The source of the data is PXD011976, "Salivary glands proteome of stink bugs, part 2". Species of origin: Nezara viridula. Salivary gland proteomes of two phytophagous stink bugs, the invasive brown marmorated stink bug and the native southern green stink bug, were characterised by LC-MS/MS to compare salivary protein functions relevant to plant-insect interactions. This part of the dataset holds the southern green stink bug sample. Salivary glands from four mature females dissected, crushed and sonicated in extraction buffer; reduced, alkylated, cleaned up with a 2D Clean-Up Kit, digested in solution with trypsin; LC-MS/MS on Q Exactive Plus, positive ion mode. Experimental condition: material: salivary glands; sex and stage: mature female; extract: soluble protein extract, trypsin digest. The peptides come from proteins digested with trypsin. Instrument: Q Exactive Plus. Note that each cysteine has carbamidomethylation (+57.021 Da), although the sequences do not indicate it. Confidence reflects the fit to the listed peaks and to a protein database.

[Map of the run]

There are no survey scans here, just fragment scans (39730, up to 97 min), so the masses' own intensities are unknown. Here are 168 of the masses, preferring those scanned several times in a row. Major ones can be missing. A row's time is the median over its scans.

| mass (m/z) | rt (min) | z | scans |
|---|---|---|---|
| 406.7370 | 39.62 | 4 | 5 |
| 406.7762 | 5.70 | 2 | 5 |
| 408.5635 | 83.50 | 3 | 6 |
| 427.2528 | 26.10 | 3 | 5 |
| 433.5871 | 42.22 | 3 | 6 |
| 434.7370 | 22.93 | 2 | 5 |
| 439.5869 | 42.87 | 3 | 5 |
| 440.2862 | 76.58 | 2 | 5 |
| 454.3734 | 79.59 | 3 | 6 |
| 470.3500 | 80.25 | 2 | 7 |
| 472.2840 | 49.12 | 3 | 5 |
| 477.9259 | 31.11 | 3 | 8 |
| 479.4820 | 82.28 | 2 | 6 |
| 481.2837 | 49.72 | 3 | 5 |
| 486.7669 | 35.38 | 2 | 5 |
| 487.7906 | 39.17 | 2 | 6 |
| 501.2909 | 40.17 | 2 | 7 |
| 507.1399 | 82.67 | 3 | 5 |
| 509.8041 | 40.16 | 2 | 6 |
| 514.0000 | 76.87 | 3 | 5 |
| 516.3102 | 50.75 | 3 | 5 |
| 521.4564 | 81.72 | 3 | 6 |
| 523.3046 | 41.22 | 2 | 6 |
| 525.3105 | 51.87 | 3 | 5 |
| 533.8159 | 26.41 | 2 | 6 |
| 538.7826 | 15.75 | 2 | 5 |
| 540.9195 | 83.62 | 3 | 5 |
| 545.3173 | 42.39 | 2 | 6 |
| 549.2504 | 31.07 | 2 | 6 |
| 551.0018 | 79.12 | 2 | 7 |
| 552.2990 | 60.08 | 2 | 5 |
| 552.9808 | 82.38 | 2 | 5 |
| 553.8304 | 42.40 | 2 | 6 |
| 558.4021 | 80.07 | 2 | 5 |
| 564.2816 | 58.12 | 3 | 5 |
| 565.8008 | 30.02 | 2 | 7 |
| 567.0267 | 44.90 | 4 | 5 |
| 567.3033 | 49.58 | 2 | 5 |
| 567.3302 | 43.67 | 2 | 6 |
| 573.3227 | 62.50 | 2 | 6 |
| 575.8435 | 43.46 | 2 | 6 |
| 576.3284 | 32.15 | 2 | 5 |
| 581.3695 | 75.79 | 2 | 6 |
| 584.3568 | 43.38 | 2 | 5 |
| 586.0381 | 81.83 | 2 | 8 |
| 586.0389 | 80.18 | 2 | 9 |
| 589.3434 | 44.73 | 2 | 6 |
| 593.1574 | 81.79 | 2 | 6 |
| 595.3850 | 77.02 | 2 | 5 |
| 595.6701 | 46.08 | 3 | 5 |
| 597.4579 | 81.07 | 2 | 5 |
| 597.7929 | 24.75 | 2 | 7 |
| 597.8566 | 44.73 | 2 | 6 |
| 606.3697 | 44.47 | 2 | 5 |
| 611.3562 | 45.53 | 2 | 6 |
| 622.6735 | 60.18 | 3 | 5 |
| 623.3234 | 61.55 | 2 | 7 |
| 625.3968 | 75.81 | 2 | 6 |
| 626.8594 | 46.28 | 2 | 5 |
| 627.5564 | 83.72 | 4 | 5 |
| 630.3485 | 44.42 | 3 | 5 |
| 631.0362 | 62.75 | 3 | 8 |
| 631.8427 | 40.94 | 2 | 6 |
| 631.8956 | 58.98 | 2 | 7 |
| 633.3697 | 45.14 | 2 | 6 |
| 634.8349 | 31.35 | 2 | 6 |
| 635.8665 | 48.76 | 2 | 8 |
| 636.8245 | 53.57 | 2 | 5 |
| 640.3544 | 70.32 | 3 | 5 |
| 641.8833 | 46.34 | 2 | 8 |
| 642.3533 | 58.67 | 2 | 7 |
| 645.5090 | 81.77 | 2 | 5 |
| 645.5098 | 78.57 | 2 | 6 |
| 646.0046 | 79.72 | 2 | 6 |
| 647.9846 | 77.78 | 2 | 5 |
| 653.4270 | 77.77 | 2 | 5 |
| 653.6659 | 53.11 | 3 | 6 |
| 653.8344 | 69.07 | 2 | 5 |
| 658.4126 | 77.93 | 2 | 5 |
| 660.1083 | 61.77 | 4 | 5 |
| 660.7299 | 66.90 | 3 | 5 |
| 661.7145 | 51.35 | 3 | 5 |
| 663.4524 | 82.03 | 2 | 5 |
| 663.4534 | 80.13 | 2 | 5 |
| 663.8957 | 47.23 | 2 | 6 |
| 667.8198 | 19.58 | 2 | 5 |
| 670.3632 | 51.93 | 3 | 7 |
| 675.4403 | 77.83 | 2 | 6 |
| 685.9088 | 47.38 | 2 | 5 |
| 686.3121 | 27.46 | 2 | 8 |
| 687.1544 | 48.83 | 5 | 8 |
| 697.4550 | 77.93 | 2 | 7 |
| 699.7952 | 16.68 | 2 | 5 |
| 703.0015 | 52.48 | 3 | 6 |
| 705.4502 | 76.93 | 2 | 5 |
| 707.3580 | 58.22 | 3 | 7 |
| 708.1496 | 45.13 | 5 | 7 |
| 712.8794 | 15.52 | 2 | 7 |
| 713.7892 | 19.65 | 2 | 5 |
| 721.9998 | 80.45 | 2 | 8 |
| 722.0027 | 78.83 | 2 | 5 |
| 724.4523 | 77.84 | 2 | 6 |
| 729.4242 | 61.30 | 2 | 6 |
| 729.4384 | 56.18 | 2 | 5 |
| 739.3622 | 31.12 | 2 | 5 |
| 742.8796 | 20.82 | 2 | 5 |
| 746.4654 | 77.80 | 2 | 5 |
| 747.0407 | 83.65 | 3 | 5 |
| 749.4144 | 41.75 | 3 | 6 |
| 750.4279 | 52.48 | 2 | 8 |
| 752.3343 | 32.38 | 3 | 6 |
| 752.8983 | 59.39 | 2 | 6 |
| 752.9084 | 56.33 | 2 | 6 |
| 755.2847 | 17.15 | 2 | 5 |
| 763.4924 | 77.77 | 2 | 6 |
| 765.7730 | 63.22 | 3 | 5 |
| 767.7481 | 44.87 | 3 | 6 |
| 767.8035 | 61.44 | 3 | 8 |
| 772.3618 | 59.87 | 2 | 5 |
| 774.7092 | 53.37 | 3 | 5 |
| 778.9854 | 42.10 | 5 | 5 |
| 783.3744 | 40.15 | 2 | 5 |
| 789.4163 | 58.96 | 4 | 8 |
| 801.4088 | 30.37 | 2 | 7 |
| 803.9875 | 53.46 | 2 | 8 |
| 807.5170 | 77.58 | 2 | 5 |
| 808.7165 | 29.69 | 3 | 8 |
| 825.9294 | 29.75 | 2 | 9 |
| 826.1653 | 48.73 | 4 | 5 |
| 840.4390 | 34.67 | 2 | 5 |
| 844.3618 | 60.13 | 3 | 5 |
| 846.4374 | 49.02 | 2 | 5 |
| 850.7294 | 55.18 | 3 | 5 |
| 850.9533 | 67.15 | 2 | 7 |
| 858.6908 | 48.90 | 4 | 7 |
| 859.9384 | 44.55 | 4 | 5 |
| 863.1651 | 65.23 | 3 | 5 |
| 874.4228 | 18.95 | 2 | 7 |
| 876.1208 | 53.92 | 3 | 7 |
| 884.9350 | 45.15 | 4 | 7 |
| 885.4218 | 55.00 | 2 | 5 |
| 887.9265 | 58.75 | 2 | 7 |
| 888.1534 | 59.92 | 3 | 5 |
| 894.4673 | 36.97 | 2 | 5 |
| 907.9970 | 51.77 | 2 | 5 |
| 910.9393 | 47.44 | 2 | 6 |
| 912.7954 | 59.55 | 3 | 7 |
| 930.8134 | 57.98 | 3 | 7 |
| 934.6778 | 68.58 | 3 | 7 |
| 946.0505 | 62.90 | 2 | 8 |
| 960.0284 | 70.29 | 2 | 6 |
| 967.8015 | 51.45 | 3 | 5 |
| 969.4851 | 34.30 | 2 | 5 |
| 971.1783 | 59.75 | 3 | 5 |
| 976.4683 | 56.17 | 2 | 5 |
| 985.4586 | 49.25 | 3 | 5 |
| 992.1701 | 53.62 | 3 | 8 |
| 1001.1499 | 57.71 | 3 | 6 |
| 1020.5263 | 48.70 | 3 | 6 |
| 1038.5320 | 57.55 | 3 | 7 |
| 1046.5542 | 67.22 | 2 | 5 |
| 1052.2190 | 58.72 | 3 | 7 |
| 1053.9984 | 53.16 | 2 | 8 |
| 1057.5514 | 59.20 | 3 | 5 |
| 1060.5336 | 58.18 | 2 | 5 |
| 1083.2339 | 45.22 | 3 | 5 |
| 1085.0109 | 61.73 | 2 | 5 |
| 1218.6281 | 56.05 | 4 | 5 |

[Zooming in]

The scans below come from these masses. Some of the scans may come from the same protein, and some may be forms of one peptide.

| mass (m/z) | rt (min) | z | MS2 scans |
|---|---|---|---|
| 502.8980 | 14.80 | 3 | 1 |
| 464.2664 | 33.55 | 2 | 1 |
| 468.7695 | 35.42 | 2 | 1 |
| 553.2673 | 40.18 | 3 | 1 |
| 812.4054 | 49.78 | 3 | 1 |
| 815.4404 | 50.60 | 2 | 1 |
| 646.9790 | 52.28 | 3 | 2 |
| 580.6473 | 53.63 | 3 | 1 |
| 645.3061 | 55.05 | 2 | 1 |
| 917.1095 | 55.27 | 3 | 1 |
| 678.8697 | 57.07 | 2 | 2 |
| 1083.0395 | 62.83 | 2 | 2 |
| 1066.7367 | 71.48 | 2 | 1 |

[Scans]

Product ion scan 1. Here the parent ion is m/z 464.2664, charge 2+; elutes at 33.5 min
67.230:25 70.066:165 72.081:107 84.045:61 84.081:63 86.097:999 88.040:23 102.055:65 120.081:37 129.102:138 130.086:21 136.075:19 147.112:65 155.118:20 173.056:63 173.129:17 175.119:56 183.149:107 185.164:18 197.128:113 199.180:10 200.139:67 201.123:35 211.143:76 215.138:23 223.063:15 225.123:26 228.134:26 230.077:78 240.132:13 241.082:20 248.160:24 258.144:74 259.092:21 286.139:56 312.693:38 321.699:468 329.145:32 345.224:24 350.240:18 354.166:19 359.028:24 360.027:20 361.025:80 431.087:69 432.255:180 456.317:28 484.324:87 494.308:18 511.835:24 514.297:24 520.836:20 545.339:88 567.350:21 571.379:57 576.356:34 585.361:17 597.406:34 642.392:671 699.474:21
Proposed sequence: DGLPLSGLR (very high)
Protein: Cyclin-dependent kinase 10 (NEZAVI_LOCUS1970, A0A9P0H0Z2)
Peaks accounted for:
67.230 25 n/a
70.066 165 P immonium
72.081 107 n/a
84.045 61 n/a
84.081 63 n/a
86.097 999 L/I immonium
88.040 23 a1
102.055 65 n/a
120.081 37 n/a
129.102 138 n/a
130.086 21 n/a
136.075 19 n/a
147.112 65 n/a
155.118 20 n/a
173.056 63 b2
173.129 17 int. LS-CO
175.119 56 y1
183.149 107 int. LP-CO
185.164 18 n/a
197.128 113 n/a
199.180 10 n/a
200.139 67 n/a
201.123 35 int. LS
211.143 76 int. LP
215.138 23 n/a
223.063 15 n/a
225.123 26 n/a
228.134 26 n/a
230.077 78 n/a
240.132 13 n/a
241.082 20 n/a
248.160 24 n/a
258.144 74 a3
259.092 21 n/a
286.139 56 b3
312.693 38 y6-H2O(2+)
321.699 468 y6(2+)
329.145 32 n/a
345.224 24 y3
350.240 18 n/a
354.166 19 n/a
359.028 24 n/a
360.027 20 n/a
361.025 80 n/a
431.087 69 n/a
432.255 180 y4
456.317 28 n/a
484.324 87 n/a
494.308 18 n/a
511.835 24 n/a
514.297 24 n/a
520.836 20 n/a
545.339 88 y5
567.350 21 n/a
571.379 57 n/a
576.356 34 n/a
585.361 17 n/a
597.406 34 n/a
642.392 671 y6
699.474 21 n/a

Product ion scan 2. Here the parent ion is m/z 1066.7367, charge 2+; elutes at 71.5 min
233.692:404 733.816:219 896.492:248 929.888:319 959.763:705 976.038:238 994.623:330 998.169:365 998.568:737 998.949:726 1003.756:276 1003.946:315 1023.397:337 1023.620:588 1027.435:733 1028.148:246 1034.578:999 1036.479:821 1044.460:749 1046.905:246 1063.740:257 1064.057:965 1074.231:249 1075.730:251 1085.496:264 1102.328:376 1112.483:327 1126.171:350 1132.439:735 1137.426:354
Proposed sequence: not identified

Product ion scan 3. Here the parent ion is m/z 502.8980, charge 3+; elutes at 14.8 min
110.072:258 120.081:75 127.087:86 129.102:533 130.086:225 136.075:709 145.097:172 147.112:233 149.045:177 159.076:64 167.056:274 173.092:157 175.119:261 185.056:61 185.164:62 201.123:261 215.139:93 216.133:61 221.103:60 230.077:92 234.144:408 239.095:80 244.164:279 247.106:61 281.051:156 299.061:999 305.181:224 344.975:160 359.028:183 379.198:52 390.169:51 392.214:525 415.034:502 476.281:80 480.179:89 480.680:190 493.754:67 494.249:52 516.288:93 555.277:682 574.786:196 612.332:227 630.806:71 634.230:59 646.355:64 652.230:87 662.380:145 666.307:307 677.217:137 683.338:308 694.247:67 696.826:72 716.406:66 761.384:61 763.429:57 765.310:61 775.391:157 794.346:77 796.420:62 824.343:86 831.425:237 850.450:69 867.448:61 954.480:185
Proposed sequence: NDEGHSALQYSASK (very high)
Protein: 26S proteasome non-ATPase regulatory subunit 10 (NEZAVI_LOCUS425, A0A9P0H1K7)
Peaks accounted for:
110.072 258 H immonium
120.081 75 n/a
127.087 86 n/a
129.102 533 y1-H2O
130.086 225 y1-NH3
136.075 709 Y immonium
145.097 172 n/a
147.112 233 y1
149.045 177 n/a
159.076 64 int. SA
167.056 274 n/a
173.092 157 n/a
175.119 261 n/a
185.056 61 n/a
185.164 62 n/a
201.123 261 n/a
215.139 93 n/a
216.133 61 y2-H2O
221.103 60 n/a
230.077 92 b2
234.144 408 y2
239.095 80 n/a
244.164 279 n/a
247.106 61 n/a
281.051 156 n/a
299.061 999 n/a
305.181 224 y3
344.975 160 n/a
359.028 183 n/a
379.198 52 n/a
390.169 51 n/a
392.214 525 y4
415.034 502 n/a
476.281 80 n/a
480.179 89 n/a
480.680 190 n/a
493.754 67 n/a
494.249 52 n/a
516.288 93 n/a
555.277 682 y5
574.786 196 y11(2+)
612.332 227 n/a
630.806 71 n/a
634.230 59 n/a
646.355 64 n/a
652.230 87 n/a
662.380 145 n/a
666.307 307 y6-NH3
677.217 137 n/a
683.338 308 y6
694.247 67 b7-NH3
696.826 72 y13(2+)
716.406 66 n/a
761.384 61 n/a
763.429 57 n/a
765.310 61 n/a
775.391 157 n/a
794.346 77 n/a
796.420 62 y7
824.343 86 b8
831.425 237 n/a
850.450 69 n/a
867.448 61 y8
954.480 185 y9

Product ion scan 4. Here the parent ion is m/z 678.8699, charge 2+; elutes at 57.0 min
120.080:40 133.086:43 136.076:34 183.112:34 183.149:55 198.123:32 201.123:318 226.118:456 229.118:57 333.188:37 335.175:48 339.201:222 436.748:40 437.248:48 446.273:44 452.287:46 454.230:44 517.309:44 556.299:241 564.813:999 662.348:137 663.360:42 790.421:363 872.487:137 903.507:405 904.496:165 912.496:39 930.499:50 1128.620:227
Proposed sequence: DIPQLICAITGR (very high)
Protein: Beta-1,4-mannosyltransferase (NEZAVI_LOCUS7783, A0A9P0HA14)
Peaks accounted for:
120.080 40 n/a
133.086 43 n/a
136.076 34 n/a
183.112 34 n/a
183.149 55 n/a
198.123 32 int. PQ-CO
201.123 318 a2
226.118 456 int. PQ
229.118 57 b2
333.188 37 y3
335.175 48 n/a
339.201 222 int. IPQ
436.748 40 n/a
437.248 48 n/a
446.273 44 y4
452.287 46 int. IPQL
454.230 44 b4
517.309 44 y5
556.299 241 y10-NH3(2+)
564.813 999 y10(2+)
662.348 137 n/a
663.360 42 n/a
790.421 363 y7
872.487 137 n/a
903.507 405 y8
904.496 165 n/a
912.496 39 n/a
930.499 50 n/a
1128.620 227 y10

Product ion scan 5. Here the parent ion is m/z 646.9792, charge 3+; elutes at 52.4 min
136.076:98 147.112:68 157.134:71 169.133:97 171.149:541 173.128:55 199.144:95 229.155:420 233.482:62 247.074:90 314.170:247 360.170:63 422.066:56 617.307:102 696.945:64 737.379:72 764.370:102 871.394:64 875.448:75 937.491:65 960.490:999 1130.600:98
Proposed sequence: VVDMFGCGLPVFAHDFK (high)
Protein: Beta-1,4-mannosyltransferase (NEZAVI_LOCUS7783, A0A9P0HA14)
Peaks accounted for:
136.076 98 n/a
147.112 68 y1
157.134 71 n/a
169.133 97 n/a
171.149 541 a2
173.128 55 n/a
199.144 95 b2
229.155 420 n/a
233.482 62 n/a
247.074 90 int. DM
314.170 247 b3
360.170 63 n/a
422.066 56 n/a
617.307 102 y5
696.945 64 n/a
737.379 72 n/a
764.370 102 y6
871.394 64 n/a
875.448 75 n/a
937.491 65 n/a
960.490 999 y8
1130.600 98 y10

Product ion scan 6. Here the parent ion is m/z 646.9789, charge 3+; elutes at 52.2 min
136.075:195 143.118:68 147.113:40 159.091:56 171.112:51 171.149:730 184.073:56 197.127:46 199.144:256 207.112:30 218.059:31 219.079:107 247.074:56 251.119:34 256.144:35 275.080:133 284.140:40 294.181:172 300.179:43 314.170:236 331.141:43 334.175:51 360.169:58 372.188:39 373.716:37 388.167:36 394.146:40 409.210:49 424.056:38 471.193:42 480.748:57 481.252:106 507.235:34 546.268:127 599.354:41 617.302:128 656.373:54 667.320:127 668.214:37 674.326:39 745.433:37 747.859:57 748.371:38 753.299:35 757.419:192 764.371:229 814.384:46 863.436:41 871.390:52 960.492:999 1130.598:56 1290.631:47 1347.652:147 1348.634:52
Same precursor as scan 5 and at about the same time. The peaks in common include scan 5's b2, b3, y1, y5, y6, y8 and y10.
Proposed sequence: VVDMFGCGLPVFAHDFK (very high)
Protein: Beta-1,4-mannosyltransferase (NEZAVI_LOCUS7783, A0A9P0HA14)
Peaks accounted for:
136.075 195 n/a
143.118 68 int. GL-CO
147.113 40 y1
159.091 56 n/a
171.112 51 int. GL
171.149 730 a2
184.073 56 n/a
197.127 46 int. PV
199.144 256 b2
207.112 30 n/a
218.059 31 int. GC
219.079 107 int. DM-CO
247.074 56 int. DM
251.119 34 n/a
256.144 35 n/a
275.080 133 int. GCG
284.140 40 n/a
294.181 172 y2
300.179 43 n/a
314.170 236 b3
331.141 43 int. CGL
334.175 51 n/a
360.169 58 n/a
372.188 39 n/a
373.716 37 n/a
388.167 36 int. GCGL
394.146 40 n/a
409.210 49 y3
424.056 38 n/a
471.193 42 n/a
480.748 57 y8(2+)
481.252 106 n/a
507.235 34 n/a
546.268 127 y4
599.354 41 n/a
617.302 128 y5
656.373 54 n/a
667.320 127 int. PVFAHD
668.214 37 n/a
674.326 39 y12(2+)
745.433 37 n/a
747.859 57 y13(2+)
748.371 38 n/a
753.299 35 n/a
757.419 192 n/a
764.371 229 y6
814.384 46 n/a
863.436 41 y7
871.390 52 n/a
960.492 999 y8
1130.598 56 y10
1290.631 47 y11
1347.652 147 y12
1348.634 52 n/a

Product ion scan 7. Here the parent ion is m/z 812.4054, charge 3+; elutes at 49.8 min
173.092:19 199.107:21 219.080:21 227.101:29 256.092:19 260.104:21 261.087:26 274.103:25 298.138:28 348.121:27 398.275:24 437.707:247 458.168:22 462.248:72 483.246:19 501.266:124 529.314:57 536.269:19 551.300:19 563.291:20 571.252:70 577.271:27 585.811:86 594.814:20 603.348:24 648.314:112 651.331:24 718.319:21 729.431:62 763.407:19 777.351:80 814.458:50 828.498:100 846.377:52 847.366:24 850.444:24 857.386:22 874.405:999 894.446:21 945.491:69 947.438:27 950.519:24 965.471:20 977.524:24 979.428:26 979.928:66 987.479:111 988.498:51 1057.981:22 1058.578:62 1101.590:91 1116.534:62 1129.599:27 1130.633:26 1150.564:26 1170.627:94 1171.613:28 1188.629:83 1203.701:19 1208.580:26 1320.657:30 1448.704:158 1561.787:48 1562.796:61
Proposed sequence: KGVLMSLVSGESMEIPEADVMGR (very high)
Protein: Cyclin-dependent kinase 10 (NEZAVI_LOCUS1970, A0A9P0H0Z2)
Peaks accounted for:
173.092 19 n/a
199.107 21 int. PE-CO
219.080 21 int. MS
227.101 29 int. PE
256.092 19 int. SGE-H2O
260.104 21 n/a
261.087 26 int. ME
274.103 25 int. SGE
298.138 28 int. PEA
348.121 27 int. ESM
398.275 24 b4
437.707 247 y8(2+)
458.168 22 n/a
462.248 72 y4
483.246 19 n/a
501.266 124 n/a
529.314 57 b5
536.269 19 n/a
551.300 19 b11(2+)
563.291 20 n/a
571.252 70 n/a
577.271 27 y5
585.811 86 b12-H2O(2+)
594.814 20 b12(2+)
603.348 24 n/a
648.314 112 y6
651.331 24 b13-H2O(2+)
718.319 21 n/a
729.431 62 b7
763.407 19 n/a
777.351 80 y7
814.458 50 n/a
828.498 100 b8
846.377 52 n/a
847.366 24 n/a
850.444 24 n/a
857.386 22 y8-NH3
874.405 999 y8
894.446 21 b17(2+)
945.491 69 n/a
947.438 27 n/a
950.519 24 n/a
965.471 20 n/a
977.524 24 n/a
979.428 26 n/a
979.928 66 n/a
987.479 111 y9
988.498 51 n/a
1057.981 22 n/a
1058.578 62 n/a
1101.590 91 b11
1116.534 62 y10
1129.599 27 n/a
1130.633 26 n/a
1150.564 26 n/a
1170.627 94 b12-H2O
1171.613 28 b12-NH3
1188.629 83 b12
1203.701 19 n/a
1208.580 26 n/a
1320.657 30 n/a
1448.704 158 b14
1561.787 48 b15
1562.796 61 b15 M+1

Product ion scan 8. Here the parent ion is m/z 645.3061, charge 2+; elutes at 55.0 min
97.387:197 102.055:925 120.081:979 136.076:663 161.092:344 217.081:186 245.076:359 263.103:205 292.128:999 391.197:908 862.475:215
Proposed sequence: YQVLSFFDEAA (moderate)
Protein: THO complex subunit 6 (NEZAVI_LOCUS11816, A0A9P0HK17), if the peptide is right
Peaks accounted for:
97.387 197 n/a
102.055 925 E immonium
120.081 979 F immonium
136.076 663 Y immonium
161.092 344 y2
217.081 186 int. DE-CO
245.076 359 int. DE
263.103 205 int. FD
292.128 999 b2
391.197 908 b3
862.475 215 n/a

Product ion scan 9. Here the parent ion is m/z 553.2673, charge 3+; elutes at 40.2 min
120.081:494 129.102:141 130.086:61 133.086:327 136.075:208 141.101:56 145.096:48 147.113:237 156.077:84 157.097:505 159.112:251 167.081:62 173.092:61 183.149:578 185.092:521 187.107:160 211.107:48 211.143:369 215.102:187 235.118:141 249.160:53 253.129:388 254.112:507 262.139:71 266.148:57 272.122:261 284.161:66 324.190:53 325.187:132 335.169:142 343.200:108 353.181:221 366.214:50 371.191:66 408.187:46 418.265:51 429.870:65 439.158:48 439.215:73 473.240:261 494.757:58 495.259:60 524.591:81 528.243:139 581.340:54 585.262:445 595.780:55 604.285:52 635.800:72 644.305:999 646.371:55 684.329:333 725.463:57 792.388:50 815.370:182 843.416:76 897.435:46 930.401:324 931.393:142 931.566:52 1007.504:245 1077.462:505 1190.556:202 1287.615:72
Proposed sequence: SPSVPLFDMVGHEDK (very high)
Protein: Ribosome biogenesis protein WDR12 homolog (NEZAVI_LOCUS6263, A0A9P0H663)
Peaks accounted for:
120.081 494 F immonium
129.102 141 y1-H2O
130.086 61 y1-NH3
133.086 327 n/a
136.075 208 n/a
141.101 56 n/a
145.096 48 n/a
147.113 237 y1
156.077 84 n/a
157.097 505 a2
159.112 251 int. SV-CO
167.081 62 b2-H2O
173.092 61 n/a
183.149 578 int. PL-CO
185.092 521 b2
187.107 160 int. SV
211.107 48 n/a
211.143 369 int. PL
215.102 187 n/a
235.118 141 n/a
249.160 53 n/a
253.129 388 n/a
254.112 507 b3-H2O
262.139 71 y2
266.148 57 int. PSV-H2O
272.122 261 b3
284.161 66 int. PSV
324.190 53 n/a
325.187 132 n/a
335.169 142 n/a
343.200 108 n/a
353.181 221 b4-H2O
366.214 50 n/a
371.191 66 b4
408.187 46 y7(2+)
418.265 51 n/a
429.870 65 n/a
439.158 48 int. GHED
439.215 73 n/a
473.240 261 int. PLFD
494.757 58 n/a
495.259 60 n/a
524.591 81 n/a
528.243 139 y4
581.340 54 b6
585.262 445 y5
595.780 55 y10(2+)
604.285 52 n/a
635.800 72 y11-NH3(2+)
644.305 999 y11(2+)
646.371 55 n/a
684.329 333 y6
725.463 57 n/a
792.388 50 n/a
815.370 182 y7
843.416 76 b8
897.435 46 n/a
930.401 324 y8
931.393 142 n/a
931.566 52 n/a
1007.504 245 n/a
1077.462 505 y9
1190.556 202 y10
1287.615 72 y11

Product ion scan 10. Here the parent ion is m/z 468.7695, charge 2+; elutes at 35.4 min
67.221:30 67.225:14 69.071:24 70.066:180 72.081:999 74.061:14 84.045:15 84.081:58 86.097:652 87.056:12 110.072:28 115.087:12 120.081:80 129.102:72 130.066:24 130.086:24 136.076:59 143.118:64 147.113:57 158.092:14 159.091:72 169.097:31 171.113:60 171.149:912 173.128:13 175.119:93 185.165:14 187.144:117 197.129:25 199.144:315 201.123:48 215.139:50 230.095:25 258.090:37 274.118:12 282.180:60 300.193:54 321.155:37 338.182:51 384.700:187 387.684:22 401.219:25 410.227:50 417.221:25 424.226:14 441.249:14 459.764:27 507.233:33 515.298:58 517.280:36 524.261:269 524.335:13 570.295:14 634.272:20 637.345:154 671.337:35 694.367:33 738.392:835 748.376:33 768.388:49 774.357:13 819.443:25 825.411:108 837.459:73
Proposed sequence: VVTLWYR (very high)
Protein: Cyclin-dependent kinase 10 (NEZAVI_LOCUS1970, A0A9P0H0Z2)
Peaks accounted for:
67.221 30 n/a
67.225 14 n/a
69.071 24 n/a
70.066 180 n/a
72.081 999 V immonium
74.061 14 T immonium
84.045 15 n/a
84.081 58 n/a
86.097 652 L/I immonium
87.056 12 n/a
110.072 28 n/a
115.087 12 n/a
120.081 80 n/a
129.102 72 n/a
130.066 24 n/a
130.086 24 n/a
136.076 59 Y immonium
143.118 64 n/a
147.113 57 n/a
158.092 14 y1-NH3
159.091 72 W immonium
169.097 31 n/a
171.113 60 n/a
171.149 912 a2
173.128 13 int. VT-CO
175.119 93 y1
185.165 14 n/a
187.144 117 int. TL-CO
197.129 25 int. TL-H2O
199.144 315 b2
201.123 48 int. VT
215.139 50 int. TL
230.095 25 n/a
258.090 37 n/a
274.118 12 n/a
282.180 60 b3-H2O
300.193 54 b3
321.155 37 y2-NH3
338.182 51 y2
384.700 187 n/a
387.684 22 n/a
401.219 25 int. TLW
410.227 50 y6-H2O(2+)
417.221 25 n/a
424.226 14 n/a
441.249 14 n/a
459.764 27 precursor-H2O(2+)
507.233 33 y3-NH3
515.298 58 n/a
517.280 36 n/a
524.261 269 y3
524.335 13 n/a
570.295 14 n/a
634.272 20 n/a
637.345 154 y4
671.337 35 n/a
694.367 33 n/a
738.392 835 y5
748.376 33 n/a
768.388 49 n/a
774.357 13 n/a
819.443 25 y6-H2O
825.411 108 n/a
837.459 73 y6

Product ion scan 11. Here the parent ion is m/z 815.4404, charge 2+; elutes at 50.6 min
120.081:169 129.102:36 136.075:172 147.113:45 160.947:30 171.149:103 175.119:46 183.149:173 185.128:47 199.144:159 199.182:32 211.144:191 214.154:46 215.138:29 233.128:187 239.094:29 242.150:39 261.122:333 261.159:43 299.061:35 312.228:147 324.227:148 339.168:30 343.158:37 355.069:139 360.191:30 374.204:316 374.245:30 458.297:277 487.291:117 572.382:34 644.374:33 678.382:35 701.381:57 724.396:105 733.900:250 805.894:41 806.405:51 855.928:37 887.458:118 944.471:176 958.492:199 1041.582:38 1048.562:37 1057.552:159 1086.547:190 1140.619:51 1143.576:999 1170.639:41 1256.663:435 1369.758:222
Proposed sequence: YPLLGGAAYSTLFTR (high)
Protein: Beta-1,4-mannosyltransferase (NEZAVI_LOCUS7783, A0A9P0HA14)
Peaks accounted for:
120.081 169 F immonium
129.102 36 n/a
136.075 172 Y immonium
147.113 45 n/a
160.947 30 n/a
171.149 103 n/a
175.119 46 y1
183.149 173 int. PL-CO
185.128 47 n/a
199.144 159 n/a
199.182 32 n/a
211.144 191 int. PL
214.154 46 n/a
215.138 29 int. TL
233.128 187 a2
239.094 29 n/a
242.150 39 n/a
261.122 333 b2
261.159 43 int. LF
299.061 35 n/a
312.228 147 n/a
324.227 148 int. PLL
339.168 30 n/a
343.158 37 n/a
355.069 139 n/a
360.191 30 n/a
374.204 316 b3
374.245 30 n/a
458.297 277 n/a
487.291 117 b4
572.382 34 n/a
644.374 33 n/a
678.382 35 n/a
701.381 57 n/a
724.396 105 y6
733.900 250 y14(2+)
805.894 41 n/a
806.405 51 n/a
855.928 37 n/a
887.458 118 y7
944.471 176 n/a
958.492 199 y8
1041.582 38 n/a
1048.562 37 n/a
1057.552 159 n/a
1086.547 190 y10
1140.619 51 n/a
1143.576 999 y11
1170.639 41 n/a
1256.663 435 y12
1369.758 222 y13

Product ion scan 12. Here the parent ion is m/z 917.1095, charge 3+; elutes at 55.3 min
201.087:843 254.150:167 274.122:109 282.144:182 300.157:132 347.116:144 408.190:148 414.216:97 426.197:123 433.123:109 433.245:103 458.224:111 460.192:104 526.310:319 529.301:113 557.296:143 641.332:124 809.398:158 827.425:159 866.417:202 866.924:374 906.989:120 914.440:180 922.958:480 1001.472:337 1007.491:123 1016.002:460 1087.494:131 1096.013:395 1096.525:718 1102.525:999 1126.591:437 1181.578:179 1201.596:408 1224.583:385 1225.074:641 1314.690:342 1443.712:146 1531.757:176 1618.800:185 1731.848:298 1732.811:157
Proposed sequence: EAVSGLCWLNSSELVTSSWDHTLR selected as M+2 (very high)
Protein: Ribosome biogenesis protein WDR12 homolog (NEZAVI_LOCUS6263, A0A9P0H663)
Peaks accounted for:
201.087 843 b2
254.150 167 n/a
274.122 109 int. LC
282.144 182 b3-H2O
300.157 132 b3
347.116 144 int. CW
408.190 148 n/a
414.216 97 y6(2+)
426.197 123 b5-H2O
433.123 109 n/a
433.245 103 n/a
458.224 111 n/a
460.192 104 n/a
526.310 319 y4
529.301 113 a6
557.296 143 b6
641.332 124 y5
809.398 158 y14(2+)
827.425 159 y6
866.417 202 y15(2+)
866.924 374 y15(2+) M+1
906.989 120 n/a
914.440 180 y7
922.958 480 y16(2+)
1001.472 337 y8
1007.491 123 y17-NH3(2+)
1016.002 460 y17(2+)
1087.494 131 y18-NH3(2+)
1096.013 395 y18(2+)
1096.525 718 n/a
1102.525 999 y9
1126.591 437 n/a
1181.578 179 n/a
1201.596 408 y10
1224.583 385 y21(2+)
1225.074 641 y21(2+) M+1
1314.690 342 y11
1443.712 146 y12
1531.757 176 n/a
1618.800 185 n/a
1731.848 298 y15
1732.811 157 n/a

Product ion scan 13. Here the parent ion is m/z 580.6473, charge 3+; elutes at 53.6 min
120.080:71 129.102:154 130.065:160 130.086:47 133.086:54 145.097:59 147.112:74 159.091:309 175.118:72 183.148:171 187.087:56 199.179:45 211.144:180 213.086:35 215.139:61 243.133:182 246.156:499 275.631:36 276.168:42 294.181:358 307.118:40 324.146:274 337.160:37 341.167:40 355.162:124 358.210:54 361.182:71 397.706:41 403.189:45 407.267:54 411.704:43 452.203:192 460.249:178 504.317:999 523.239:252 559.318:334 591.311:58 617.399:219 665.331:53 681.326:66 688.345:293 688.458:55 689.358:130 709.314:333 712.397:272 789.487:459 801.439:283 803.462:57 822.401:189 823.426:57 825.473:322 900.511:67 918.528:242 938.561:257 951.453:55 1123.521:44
Proposed sequence: WHQAWLETALPIFK (very high)
Protein: Beta-1,4-mannosyltransferase (NEZAVI_LOCUS7783, A0A9P0HA14)
Peaks accounted for:
120.080 71 F immonium
129.102 154 y1-H2O
130.065 160 n/a
130.086 47 y1-NH3
133.086 54 n/a
145.097 59 n/a
147.112 74 y1
159.091 309 W immonium
175.118 72 n/a
183.148 171 int. LP-CO
187.087 56 n/a
199.179 45 n/a
211.144 180 int. LP
213.086 35 n/a
215.139 61 int. LE-CO
243.133 182 int. LE
246.156 499 n/a
275.631 36 n/a
276.168 42 y2-H2O
294.181 358 y2
307.118 40 n/a
324.146 274 b2
337.160 37 int. HQA
341.167 40 n/a
355.162 124 b5(2+)
358.210 54 int. PIF
361.182 71 n/a
397.706 41 n/a
403.189 45 b6-NH3(2+)
407.267 54 y3
411.704 43 b6(2+)
452.203 192 b3
460.249 178 n/a
504.317 999 y4
523.239 252 b4
559.318 334 n/a
591.311 58 n/a
617.399 219 y5
665.331 53 n/a
681.326 66 a5
688.345 293 n/a
688.458 55 n/a
689.358 130 n/a
709.314 333 b5
712.397 272 n/a
789.487 459 y7
801.439 283 n/a
803.462 57 n/a
822.401 189 b6
823.426 57 n/a
825.473 322 n/a
900.511 67 y8-H2O
918.528 242 y8
938.561 257 n/a
951.453 55 b7
1123.521 44 b9

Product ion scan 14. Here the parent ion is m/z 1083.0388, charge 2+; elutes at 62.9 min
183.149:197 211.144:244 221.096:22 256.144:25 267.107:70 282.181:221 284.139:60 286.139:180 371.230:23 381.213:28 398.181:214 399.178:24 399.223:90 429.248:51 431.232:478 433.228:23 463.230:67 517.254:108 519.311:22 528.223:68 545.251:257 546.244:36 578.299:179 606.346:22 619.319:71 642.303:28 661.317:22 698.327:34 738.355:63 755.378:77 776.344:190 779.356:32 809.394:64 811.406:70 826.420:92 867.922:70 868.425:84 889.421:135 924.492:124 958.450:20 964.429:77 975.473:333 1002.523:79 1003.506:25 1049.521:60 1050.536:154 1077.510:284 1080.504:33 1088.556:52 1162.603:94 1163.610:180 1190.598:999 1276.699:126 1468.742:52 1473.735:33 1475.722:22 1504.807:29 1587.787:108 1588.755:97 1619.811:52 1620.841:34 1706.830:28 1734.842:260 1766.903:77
Proposed sequence: no peptide assigned

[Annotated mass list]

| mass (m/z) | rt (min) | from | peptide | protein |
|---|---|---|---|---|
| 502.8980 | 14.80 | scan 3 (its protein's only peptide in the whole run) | NDEGHSALQYSASK | 26S proteasome non-ATPase regulatory subunit 10 (A0A9P0H1K7) (rests on one peptide) |
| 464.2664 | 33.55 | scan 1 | DGLPLSGLR | Cyclin-dependent kinase 10 (A0A9P0H0Z2) |
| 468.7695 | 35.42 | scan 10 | VVTLWYR | Cyclin-dependent kinase 10 (A0A9P0H0Z2) |
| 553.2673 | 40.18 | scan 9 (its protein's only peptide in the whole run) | SPSVPLFDMVGHEDK | Ribosome biogenesis protein WDR12 homolog (A0A9P0H663) (rests on one peptide) |
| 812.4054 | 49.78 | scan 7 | KGVLMSLVSGESMEIPEADVMGR | Cyclin-dependent kinase 10 (A0A9P0H0Z2) |
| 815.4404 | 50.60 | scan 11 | YPLLGGAAYSTLFTR | Beta-1,4-mannosyltransferase (A0A9P0HA14) |
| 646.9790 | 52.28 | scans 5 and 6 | VVDMFGCGLPVFAHDFK | Beta-1,4-mannosyltransferase (A0A9P0HA14) |
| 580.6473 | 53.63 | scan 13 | WHQAWLETALPIFK | Beta-1,4-mannosyltransferase (A0A9P0HA14) |
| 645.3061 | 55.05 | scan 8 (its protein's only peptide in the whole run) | YQVLSFFDEAA (uncertain) | THO complex subunit 6 (A0A9P0HK17), if the peptide is right (rests on one peptide) |
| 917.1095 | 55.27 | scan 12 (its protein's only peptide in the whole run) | EAVSGLCWLNSSELVTSSWDHTLR selected as M+2 | Ribosome biogenesis protein WDR12 homolog (A0A9P0H663) (rests on one peptide) |
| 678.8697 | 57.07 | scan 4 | DIPQLICAITGR | Beta-1,4-mannosyltransferase (A0A9P0HA14) |
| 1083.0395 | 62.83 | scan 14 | not assigned | - |
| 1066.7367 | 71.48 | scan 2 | not assigned | - |

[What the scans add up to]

- Scans 1, 7 and 10: 3 peptides of Cyclin-dependent kinase 10 (NEZAVI_LOCUS1970, A0A9P0H0Z2). These scans cover residues 40-62, 107-115 and 229-235 of its 428 residues.
- Scans 4, 5, 6, 11 and 13: 4 peptides of Beta-1,4-mannosyltransferase (NEZAVI_LOCUS7783, A0A9P0HA14). These scans cover residues 213-227, 273-284, 341-357 and 409-422 of its 423 residues.
- Scans 9 and 12: 2 peptides of Ribosome biogenesis protein WDR12 homolog (NEZAVI_LOCUS6263, A0A9P0H663). These scans cover residues 264-287 and 380-394 of its 427 residues.